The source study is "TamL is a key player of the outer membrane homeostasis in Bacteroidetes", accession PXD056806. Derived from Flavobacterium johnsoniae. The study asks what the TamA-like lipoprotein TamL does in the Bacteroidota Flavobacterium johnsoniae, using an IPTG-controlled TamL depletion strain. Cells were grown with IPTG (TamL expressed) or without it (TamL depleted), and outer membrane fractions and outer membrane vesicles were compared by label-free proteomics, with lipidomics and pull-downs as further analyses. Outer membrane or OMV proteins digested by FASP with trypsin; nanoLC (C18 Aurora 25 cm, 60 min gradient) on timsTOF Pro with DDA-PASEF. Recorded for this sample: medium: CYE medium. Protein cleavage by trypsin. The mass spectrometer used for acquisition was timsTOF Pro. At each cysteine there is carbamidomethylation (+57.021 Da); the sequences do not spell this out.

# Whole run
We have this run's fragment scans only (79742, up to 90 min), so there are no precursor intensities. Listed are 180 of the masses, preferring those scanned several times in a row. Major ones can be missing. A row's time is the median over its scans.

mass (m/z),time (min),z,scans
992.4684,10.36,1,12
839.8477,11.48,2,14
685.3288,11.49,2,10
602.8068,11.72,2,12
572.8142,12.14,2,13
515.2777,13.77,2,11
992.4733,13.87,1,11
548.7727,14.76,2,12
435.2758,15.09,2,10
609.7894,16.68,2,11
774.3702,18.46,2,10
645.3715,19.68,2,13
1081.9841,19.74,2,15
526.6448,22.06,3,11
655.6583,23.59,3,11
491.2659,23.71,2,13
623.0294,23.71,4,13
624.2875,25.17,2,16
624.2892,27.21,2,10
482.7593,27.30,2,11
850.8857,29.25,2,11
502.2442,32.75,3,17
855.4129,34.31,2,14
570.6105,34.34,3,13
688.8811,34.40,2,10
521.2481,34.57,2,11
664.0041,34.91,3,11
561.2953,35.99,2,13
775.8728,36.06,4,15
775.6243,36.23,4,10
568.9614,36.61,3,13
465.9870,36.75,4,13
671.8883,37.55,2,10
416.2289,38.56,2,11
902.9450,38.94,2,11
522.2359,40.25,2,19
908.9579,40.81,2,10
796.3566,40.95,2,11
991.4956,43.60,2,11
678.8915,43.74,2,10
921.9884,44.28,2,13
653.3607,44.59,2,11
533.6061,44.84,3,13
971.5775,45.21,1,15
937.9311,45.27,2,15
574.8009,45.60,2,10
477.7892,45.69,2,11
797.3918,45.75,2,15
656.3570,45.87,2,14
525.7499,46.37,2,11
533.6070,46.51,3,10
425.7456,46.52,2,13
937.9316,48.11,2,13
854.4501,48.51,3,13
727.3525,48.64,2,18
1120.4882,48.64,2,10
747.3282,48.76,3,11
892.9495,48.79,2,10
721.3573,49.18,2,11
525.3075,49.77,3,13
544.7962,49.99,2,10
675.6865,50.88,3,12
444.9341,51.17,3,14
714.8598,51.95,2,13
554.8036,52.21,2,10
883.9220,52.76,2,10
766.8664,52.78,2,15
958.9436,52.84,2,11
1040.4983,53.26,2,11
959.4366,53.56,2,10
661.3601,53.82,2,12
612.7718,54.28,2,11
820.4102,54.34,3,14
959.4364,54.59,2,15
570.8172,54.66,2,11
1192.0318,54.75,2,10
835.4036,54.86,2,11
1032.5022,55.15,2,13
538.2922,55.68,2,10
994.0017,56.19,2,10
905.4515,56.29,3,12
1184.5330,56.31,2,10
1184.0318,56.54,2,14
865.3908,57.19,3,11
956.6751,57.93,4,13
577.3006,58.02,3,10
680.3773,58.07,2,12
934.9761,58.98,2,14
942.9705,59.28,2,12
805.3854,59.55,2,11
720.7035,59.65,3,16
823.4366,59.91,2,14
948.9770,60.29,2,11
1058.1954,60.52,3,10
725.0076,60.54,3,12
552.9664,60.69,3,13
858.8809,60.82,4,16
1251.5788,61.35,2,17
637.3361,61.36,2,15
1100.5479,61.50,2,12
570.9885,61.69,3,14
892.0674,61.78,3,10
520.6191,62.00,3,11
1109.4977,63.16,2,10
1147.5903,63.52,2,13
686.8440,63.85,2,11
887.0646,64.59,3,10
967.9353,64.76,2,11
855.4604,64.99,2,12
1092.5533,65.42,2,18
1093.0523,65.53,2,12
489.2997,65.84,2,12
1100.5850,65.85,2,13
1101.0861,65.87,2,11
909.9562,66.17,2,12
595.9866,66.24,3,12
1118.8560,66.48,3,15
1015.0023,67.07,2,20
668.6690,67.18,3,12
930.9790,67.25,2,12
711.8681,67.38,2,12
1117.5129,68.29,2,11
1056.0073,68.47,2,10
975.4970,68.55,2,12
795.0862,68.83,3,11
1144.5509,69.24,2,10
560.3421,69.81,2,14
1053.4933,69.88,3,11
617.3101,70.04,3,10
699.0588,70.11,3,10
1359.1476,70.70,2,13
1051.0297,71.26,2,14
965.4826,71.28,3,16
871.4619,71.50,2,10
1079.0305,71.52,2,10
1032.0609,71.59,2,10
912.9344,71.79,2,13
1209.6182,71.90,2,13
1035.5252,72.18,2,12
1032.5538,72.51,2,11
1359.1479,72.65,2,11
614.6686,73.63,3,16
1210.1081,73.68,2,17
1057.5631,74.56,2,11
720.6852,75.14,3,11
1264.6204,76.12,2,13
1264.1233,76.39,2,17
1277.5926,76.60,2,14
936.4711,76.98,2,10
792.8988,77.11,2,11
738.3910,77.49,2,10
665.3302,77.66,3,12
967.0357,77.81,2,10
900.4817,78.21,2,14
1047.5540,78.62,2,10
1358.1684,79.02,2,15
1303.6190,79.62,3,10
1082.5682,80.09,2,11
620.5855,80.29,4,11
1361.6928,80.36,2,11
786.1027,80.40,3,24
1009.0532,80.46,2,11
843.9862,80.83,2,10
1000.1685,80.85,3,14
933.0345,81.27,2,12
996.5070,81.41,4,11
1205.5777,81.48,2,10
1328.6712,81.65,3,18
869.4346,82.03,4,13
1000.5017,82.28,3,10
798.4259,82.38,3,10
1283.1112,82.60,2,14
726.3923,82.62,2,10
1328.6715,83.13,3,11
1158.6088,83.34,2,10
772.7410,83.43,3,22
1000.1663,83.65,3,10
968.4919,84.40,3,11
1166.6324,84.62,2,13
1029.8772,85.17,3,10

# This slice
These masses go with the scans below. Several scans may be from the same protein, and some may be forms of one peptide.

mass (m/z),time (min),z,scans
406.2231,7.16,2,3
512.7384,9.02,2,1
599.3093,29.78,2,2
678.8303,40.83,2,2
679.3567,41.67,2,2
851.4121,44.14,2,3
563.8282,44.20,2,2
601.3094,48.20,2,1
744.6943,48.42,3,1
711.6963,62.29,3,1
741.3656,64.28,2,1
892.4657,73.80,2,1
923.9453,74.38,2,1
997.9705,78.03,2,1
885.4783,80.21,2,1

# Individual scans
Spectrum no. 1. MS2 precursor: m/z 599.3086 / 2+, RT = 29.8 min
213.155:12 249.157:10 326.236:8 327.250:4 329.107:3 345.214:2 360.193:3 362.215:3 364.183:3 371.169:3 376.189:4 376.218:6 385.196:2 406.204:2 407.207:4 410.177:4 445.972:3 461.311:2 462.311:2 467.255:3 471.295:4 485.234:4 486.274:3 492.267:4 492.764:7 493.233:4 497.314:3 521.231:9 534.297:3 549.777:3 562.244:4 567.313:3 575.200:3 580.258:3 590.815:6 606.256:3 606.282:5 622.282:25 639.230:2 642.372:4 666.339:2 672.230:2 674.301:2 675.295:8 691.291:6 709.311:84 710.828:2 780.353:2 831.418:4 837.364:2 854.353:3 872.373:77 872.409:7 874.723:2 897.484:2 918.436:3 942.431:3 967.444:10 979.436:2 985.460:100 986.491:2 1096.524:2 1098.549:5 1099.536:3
Hits:
1. VILYSTDGSSR: 99%
Identified fragments: y(4) (406.204), b(4)-H2O (471.295), y(9)^2+ (493.233), y(5) (521.231), y(10)^2+ (549.777), y(6) (622.282), y(7)-H2O (691.291), y(7) (709.311), b(8)-H2O (831.418), y(8)-H2O (854.353), y(8) (872.373), y(9)-H2O (967.444), y(9) (985.460), y(10) (1098.549)

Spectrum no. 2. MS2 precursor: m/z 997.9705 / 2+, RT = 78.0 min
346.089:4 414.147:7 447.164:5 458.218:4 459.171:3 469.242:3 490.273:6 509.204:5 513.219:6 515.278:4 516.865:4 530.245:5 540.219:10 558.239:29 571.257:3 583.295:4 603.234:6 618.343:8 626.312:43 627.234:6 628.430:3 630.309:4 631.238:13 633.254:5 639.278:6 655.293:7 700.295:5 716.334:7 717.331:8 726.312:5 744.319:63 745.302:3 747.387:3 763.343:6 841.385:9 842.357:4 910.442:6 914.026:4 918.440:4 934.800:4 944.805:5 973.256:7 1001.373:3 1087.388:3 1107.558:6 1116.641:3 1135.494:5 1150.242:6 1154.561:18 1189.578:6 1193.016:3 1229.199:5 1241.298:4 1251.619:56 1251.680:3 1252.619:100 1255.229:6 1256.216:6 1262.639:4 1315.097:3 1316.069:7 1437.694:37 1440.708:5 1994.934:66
Hits:
1. IDDDVWPPFYEQPFAR: 99%
Identified fragments: DDD internal (346.089), b(4) (459.171), y(4) (490.273), a(5) (530.245), b(5) (558.239), y(5) (618.343), y(10)^2+ (626.312), b(6)-H2O (726.312), b(6) (744.319), y(6) (747.387), y(7) (910.442), y(9) (1154.561), y(10) (1251.619), y(11) (1437.694), precursor (1994.934)

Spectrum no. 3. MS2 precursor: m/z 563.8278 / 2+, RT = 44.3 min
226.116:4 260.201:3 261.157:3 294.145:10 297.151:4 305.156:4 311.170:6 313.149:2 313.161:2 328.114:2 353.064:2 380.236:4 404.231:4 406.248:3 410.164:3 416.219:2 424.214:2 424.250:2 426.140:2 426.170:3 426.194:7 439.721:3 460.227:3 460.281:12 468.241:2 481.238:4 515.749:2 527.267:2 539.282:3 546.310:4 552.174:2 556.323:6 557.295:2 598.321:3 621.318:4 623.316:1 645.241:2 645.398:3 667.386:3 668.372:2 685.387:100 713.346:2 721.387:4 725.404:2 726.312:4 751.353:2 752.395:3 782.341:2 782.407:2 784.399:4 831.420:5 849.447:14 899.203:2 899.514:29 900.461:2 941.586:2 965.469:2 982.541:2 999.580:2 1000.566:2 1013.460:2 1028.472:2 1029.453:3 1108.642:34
Hits:
1. QVTIPQAEIK: 90%
Identified fragments: y(2) (260.201), b(3)-H2O (311.170), b(4)-H2O (424.250), y(4) (460.281), b(6) (667.386), y(6)-NH3 (668.372), y(6) (685.387), b(7)-NH3 (721.387), b(8)-H2O (849.447), y(8) (899.514)

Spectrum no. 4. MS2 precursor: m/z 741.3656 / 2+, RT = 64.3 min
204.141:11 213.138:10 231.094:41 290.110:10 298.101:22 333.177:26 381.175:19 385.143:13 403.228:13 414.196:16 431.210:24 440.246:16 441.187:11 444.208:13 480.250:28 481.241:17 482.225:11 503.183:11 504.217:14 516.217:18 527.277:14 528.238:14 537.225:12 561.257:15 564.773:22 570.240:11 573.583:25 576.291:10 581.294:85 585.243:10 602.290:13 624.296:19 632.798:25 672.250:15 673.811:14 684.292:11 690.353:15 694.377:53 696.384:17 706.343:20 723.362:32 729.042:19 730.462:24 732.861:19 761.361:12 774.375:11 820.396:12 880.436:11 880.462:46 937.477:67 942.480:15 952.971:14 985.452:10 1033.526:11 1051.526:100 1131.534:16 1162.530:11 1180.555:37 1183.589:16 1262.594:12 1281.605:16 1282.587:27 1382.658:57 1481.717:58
Hits:
1. VTTENGWLTFEGK: 99%
Identified fragments: y(3) (333.177), b(4) (431.210), y(4) (480.250), b(5)-NH3 (528.238), y(5) (581.294), b(6)-NH3 (585.243), b(6) (602.290), y(11)-NH3^2+ (632.798), y(6) (694.377), precursor-NH3^2+ (732.861), y(7) (880.462), y(8) (937.477), b(9)-NH3 (985.452), y(9)-H2O (1033.526), y(9) (1051.526), b(10)-H2O (1131.534), y(10)-H2O (1162.530), y(10) (1180.555), y(11) (1281.605), y(12) (1382.658)

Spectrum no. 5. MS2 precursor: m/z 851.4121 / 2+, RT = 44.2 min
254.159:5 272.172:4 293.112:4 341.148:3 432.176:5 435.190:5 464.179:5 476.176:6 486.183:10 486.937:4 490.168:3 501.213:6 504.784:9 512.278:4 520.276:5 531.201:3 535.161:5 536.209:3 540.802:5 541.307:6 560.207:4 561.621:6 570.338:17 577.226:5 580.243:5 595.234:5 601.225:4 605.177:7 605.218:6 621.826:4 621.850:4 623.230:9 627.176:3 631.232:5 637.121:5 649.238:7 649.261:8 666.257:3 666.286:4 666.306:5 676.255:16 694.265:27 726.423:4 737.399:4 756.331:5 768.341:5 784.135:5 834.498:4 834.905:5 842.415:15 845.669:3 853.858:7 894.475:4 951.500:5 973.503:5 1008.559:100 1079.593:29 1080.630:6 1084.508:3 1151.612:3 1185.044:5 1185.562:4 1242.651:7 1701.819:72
Hits:
1. EDGSAYAPQGGVNLAPR: 90%
Identified fragments: y(2)-H2O (254.159), y(2) (272.172), y(10)^2+ (504.784), y(5) (570.338), a(6) (595.234), b(6)-H2O (605.218), y(12)^2+ (621.826), b(6) (623.230), b(7)-H2O (676.255), b(7) (694.265), y(7) (726.423), precursor-H2O^2+ (842.415), y(9)-NH3 (894.475), y(10) (1008.559), y(11) (1079.593), y(12) (1242.651), precursor (1701.819)

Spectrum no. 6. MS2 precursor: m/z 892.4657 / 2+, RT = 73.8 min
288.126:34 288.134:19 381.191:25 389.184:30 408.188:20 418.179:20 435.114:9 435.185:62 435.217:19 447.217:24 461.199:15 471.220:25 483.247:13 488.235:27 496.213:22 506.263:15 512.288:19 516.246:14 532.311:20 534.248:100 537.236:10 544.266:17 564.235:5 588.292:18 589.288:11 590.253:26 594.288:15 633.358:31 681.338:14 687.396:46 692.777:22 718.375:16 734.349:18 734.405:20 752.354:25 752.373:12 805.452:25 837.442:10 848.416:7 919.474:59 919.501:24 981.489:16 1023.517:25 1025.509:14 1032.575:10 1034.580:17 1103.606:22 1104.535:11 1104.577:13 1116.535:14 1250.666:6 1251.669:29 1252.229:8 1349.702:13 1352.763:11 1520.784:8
Hits:
1. GTFEVFAINATTGNITK: 99%
Identified fragments: b(3)-H2O (288.134), b(4) (435.185), a(5) (506.263), b(5)-H2O (516.246), y(5) (532.311), b(5) (534.248), y(6) (633.358), b(7)-H2O (734.349), y(7) (734.405), b(7) (752.354), y(8) (805.452), y(9) (919.474), y(10) (1032.575), y(11) (1103.606), y(12) (1250.666)

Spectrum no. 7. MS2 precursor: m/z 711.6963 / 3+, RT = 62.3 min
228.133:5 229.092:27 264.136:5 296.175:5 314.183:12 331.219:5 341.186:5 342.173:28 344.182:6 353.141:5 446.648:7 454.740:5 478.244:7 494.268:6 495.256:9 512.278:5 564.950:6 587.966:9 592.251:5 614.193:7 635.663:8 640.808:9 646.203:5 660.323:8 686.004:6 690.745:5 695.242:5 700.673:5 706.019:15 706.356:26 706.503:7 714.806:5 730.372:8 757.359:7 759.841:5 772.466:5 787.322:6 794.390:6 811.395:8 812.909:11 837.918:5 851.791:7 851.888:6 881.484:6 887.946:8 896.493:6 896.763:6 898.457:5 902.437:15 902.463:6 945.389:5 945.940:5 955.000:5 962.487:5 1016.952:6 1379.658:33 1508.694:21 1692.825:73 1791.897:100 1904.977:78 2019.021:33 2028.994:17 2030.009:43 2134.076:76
Hits:
1. NNIVALEHNYGLWYDRR: 99%
Identified fragments: NI internal (228.133), b(2) (229.092), a(3) (314.183), y(2) (331.219), b(3) (342.173), y(6)^2+ (454.740), b(5)-H2O (494.268), b(5)-NH3 (495.256), b(5) (512.278), y(15)^3+ (635.663), precursor-NH3^3+ (706.019), precursor-NH3^3+ iso1 (706.356), y(12)^2+ (811.395), y(13)-H2O^2+ (837.918), y(14)-NH3^2+ (887.946), y(10) (1379.658), y(11) (1508.694), y(13) (1692.825), y(14) (1791.897), y(15) (1904.977), y(16) (2019.021)

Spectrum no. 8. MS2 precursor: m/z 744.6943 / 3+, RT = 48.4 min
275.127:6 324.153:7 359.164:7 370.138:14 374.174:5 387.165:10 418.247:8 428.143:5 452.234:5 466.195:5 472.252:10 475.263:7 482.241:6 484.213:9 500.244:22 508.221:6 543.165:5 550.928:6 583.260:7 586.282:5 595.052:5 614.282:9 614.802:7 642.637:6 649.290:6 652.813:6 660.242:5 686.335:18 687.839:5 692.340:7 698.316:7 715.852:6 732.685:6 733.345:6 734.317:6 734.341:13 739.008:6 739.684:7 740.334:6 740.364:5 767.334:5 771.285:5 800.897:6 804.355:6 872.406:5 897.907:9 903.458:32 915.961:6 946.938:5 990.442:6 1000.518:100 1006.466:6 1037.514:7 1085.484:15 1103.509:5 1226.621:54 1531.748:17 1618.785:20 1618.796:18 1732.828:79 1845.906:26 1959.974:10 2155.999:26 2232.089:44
Hits:
1. SANNINSTGFPEPPPYAGDKR: 99%
Identified fragments: PEP internal (324.153), a(4) (359.164), b(4)-NH3 (370.138), b(4) (387.165), y(3) (418.247), y(8)^2+ (452.234), a(5) (472.252), y(4) (475.263), b(5)-H2O (482.241), b(5) (500.244), b(6) (614.282), y(6)-NH3 (692.340), y(13)^2+ (715.852), precursor-NH3^3+ (739.008), y(15)-H2O^2+ (800.897), y(8) (903.458), y(9) (1000.518), b(10) (1006.466), y(19)^2+ (1037.514), b(11)-H2O (1085.484), b(11) (1103.509), y(11) (1226.621), y(14) (1531.748), y(15) (1618.785), y(16) (1732.828), y(17) (1845.906), y(18) (1959.974)

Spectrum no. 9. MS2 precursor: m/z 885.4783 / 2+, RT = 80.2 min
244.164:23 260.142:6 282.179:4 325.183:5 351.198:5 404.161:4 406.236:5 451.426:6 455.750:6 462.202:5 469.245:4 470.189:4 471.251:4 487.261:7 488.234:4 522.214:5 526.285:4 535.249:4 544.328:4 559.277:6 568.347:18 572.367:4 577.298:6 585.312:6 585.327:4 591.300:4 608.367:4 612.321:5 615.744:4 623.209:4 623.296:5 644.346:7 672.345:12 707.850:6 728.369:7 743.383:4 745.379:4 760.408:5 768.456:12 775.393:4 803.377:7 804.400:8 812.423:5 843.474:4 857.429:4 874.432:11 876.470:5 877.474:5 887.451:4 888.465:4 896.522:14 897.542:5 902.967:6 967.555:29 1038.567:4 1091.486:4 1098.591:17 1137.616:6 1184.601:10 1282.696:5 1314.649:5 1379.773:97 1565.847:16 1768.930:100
Hits:
1. FGWPALMAGASLPNIPK: 99%
Identified fragments: y(2) (244.164), PAL internal (282.179), b(4) (488.234), b(5) (559.277), y(5) (568.347), b(6) (672.345), y(7) (768.456), a(7) (775.393), b(7) (803.377), b(8) (874.432), precursor-H2O^2+ (876.470), y(9) (896.522), y(10) (967.555), y(11) (1098.591), b(12)-H2O (1184.601), y(13) (1282.696), y(14) (1379.773), y(15) (1565.847)

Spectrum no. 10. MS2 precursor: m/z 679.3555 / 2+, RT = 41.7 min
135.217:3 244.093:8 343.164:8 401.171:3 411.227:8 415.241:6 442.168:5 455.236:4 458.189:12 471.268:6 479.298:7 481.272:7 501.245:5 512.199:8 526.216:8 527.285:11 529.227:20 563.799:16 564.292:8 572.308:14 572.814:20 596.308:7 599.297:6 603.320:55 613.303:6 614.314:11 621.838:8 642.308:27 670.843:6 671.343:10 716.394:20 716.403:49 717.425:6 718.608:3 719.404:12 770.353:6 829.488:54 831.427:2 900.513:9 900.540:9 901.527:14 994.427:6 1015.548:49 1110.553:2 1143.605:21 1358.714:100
Hits:
1. DVQDAILNDAKR: 99%
Identified fragments: QD internal (244.093), b(3) (343.164), y(7)^2+ (415.241), b(4) (458.189), y(4)-H2O (471.268), b(5)-NH3 (512.199), b(5) (529.227), y(10)-NH3^2+ (563.799), y(10)^2+ (572.308), y(10)^2+ iso1 (572.814), y(5) (603.320), a(6) (614.314), y(11)^2+ (621.838), b(6) (642.308), precursor-NH3^2+ (670.843), y(6) (716.403), y(7) (829.488), y(8) (900.513), y(9) (1015.548), y(10) (1143.605)

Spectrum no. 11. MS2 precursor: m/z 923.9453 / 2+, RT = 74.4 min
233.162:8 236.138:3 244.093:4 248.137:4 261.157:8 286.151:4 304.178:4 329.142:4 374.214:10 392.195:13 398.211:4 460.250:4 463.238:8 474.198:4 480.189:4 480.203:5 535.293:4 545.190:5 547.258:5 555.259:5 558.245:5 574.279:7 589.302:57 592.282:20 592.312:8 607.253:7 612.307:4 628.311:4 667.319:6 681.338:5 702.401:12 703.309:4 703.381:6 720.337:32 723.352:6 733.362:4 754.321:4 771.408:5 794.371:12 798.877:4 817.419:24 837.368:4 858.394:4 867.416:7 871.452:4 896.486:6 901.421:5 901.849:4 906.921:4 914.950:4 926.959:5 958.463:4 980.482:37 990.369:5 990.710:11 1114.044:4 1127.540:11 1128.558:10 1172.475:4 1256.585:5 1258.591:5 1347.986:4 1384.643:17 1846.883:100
Hits:
1. IFMAEQFYDITNAQR: 99%
Identified fragments: a(2) (233.162), b(2) (261.157), y(2)-NH3 (286.151), y(3) (374.214), b(3) (392.195), b(4) (463.238), b(5)-H2O (574.279), y(5) (589.302), b(5) (592.282), y(10)^2+ (628.311), y(6) (702.401), b(6)-NH3 (703.309), b(6) (720.337), y(7) (817.419), y(14)-H2O^2+ (858.394), b(7) (867.416), precursor-H2O^2+ (914.950), y(8) (980.482), y(9) (1127.540), b(10) (1258.591), y(11) (1384.643), precursor (1846.883)

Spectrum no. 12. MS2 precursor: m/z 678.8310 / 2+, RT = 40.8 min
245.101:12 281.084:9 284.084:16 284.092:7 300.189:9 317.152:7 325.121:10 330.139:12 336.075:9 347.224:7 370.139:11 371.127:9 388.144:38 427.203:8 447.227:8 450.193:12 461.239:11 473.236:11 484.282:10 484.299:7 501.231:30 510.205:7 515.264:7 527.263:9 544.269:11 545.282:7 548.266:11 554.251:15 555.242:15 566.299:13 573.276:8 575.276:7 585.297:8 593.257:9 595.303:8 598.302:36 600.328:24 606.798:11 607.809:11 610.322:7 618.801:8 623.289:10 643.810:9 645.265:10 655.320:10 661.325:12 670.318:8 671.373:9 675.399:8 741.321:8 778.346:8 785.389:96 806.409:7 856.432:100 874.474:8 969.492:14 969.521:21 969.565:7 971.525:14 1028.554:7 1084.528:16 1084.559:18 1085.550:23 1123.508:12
Hits:
1. SGQDLAWDHLSK: 99%
Identified fragments: y(3) (347.224), b(4)-H2O (370.139), b(4)-NH3 (371.127), b(4) (388.144), a(5) (473.236), y(4) (484.282), b(5) (501.231), AWDH internal (510.205), b(6)-H2O (554.251), b(6)-NH3 (555.242), y(10)-NH3^2+ (598.302), y(10)^2+ (606.798), precursor-NH3^2+ (670.318), b(7)-NH3 (741.321), y(6) (785.389), y(7) (856.432), y(8) (969.521), y(9) (1084.528), b(10) (1123.508)

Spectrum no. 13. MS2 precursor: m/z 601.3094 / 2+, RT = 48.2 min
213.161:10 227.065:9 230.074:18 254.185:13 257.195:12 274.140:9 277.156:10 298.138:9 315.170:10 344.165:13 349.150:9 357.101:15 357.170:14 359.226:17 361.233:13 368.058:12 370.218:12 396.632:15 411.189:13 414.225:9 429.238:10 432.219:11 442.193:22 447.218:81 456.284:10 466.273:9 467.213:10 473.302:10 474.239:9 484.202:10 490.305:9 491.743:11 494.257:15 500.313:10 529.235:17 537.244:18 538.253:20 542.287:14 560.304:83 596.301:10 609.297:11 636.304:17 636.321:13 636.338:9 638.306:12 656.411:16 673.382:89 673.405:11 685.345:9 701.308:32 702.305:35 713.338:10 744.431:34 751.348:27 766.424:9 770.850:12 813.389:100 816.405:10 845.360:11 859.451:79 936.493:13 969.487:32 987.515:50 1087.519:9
Compared with scan 10, this peptide measures about 156.09 Da lighter. Shared peaks include scan 10's b(5). Shifted by that mass: scan 10's y(5) to 447.218 (y(4) here), y(6) to 560.304 (y(5) here), y(7) to 673.382 (y(6) here), y(8) to 744.431 (y(7) here), y(9) to 859.451 (y(8) here).
Hits:
1. DVQDAILNDAK: 99%
Identified fragments: a(3) (315.170), y(4) (447.218), y(9)^2+ (494.257), b(5) (529.235), y(5)-H2O (542.287), y(5) (560.304), y(6) (673.382), y(7) (744.431), y(8) (859.451), y(9)-H2O (969.487), y(9) (987.515)

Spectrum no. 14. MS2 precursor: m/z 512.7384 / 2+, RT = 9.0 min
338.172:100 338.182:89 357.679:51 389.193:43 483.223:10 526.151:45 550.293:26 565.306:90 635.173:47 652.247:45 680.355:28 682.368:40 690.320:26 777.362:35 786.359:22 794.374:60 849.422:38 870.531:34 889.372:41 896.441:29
Hits:
1. ETDNQVYR: 90%
Identified fragments: y(2) (338.182), y(4) (565.306), y(6)-NH3 (777.362), y(6) (794.374)

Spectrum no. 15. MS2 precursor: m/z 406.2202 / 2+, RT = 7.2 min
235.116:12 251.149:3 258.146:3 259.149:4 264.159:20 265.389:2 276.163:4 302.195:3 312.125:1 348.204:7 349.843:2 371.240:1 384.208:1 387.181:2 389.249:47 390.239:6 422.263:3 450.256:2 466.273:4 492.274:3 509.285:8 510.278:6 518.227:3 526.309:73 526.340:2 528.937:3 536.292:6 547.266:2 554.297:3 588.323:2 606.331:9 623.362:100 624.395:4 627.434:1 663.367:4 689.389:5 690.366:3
Hits:
1. STPHITR: 90%
Identified fragments: PH internal (235.116), HI internal (251.149), a(3) (258.146), y(2) (276.163), PHI internal (348.204), y(3)-H2O (371.240), y(3) (389.249), y(4)-NH3 (509.285), y(4) (526.309), y(5)-NH3 (606.331), y(5) (623.362)

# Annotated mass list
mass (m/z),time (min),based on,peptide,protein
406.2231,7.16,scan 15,STPHITR,DUF6298 domain-containing protein (A5FCG5)
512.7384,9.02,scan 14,ETDNQVYR,DUF6298 domain-containing protein (A5FCG5)
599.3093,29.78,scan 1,VILYSTDGSSR,DUF6298 domain-containing protein (A5FCG5)
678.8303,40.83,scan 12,SGQDLAWDHLSK,DUF6298 domain-containing protein (A5FCG5)
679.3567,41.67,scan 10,DVQDAILNDAKR,DUF6298 domain-containing protein (A5FCG5)
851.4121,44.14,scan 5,EDGSAYAPQGGVNLAPR,DUF6298 domain-containing protein (A5FCG5)
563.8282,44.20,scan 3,QVTIPQAEIK,DUF6298 domain-containing protein (A5FCG5)
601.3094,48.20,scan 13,DVQDAILNDAK,DUF6298 domain-containing protein (A5FCG5)
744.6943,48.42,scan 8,SANNINSTGFPEPPPYAGDKR,DUF6298 domain-containing protein (A5FCG5)
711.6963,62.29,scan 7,NNIVALEHNYGLWYDRR,DUF6298 domain-containing protein (A5FCG5)
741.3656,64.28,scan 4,VTTENGWLTFEGK,DUF6298 domain-containing protein (A5FCG5)
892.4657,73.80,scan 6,GTFEVFAINATTGNITK,DUF6298 domain-containing protein (A5FCG5)
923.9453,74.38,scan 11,IFMAEQFYDITNAQR,DUF6298 domain-containing protein (A5FCG5)
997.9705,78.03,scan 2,IDDDVWPPFYEQPFAR,DUF6298 domain-containing protein (A5FCG5)
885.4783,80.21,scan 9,FGWPALMAGASLPNIPK,DUF6298 domain-containing protein (A5FCG5)

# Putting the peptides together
- Scans 1, 2, 3, 4, 5, 6, 7, 8, 9, 10, 11, 12, 13, 14 and 15: 15 peptides of DUF6298 domain-containing protein (Fjoh_4090, A5FCG5). These scans cover residues 594-606, 630-636, 660-676, 686-713, 765-800, 863-874, 890-906, 917-924, 937-964, 1018-1034 and 1043-1052 of its 1061 residues.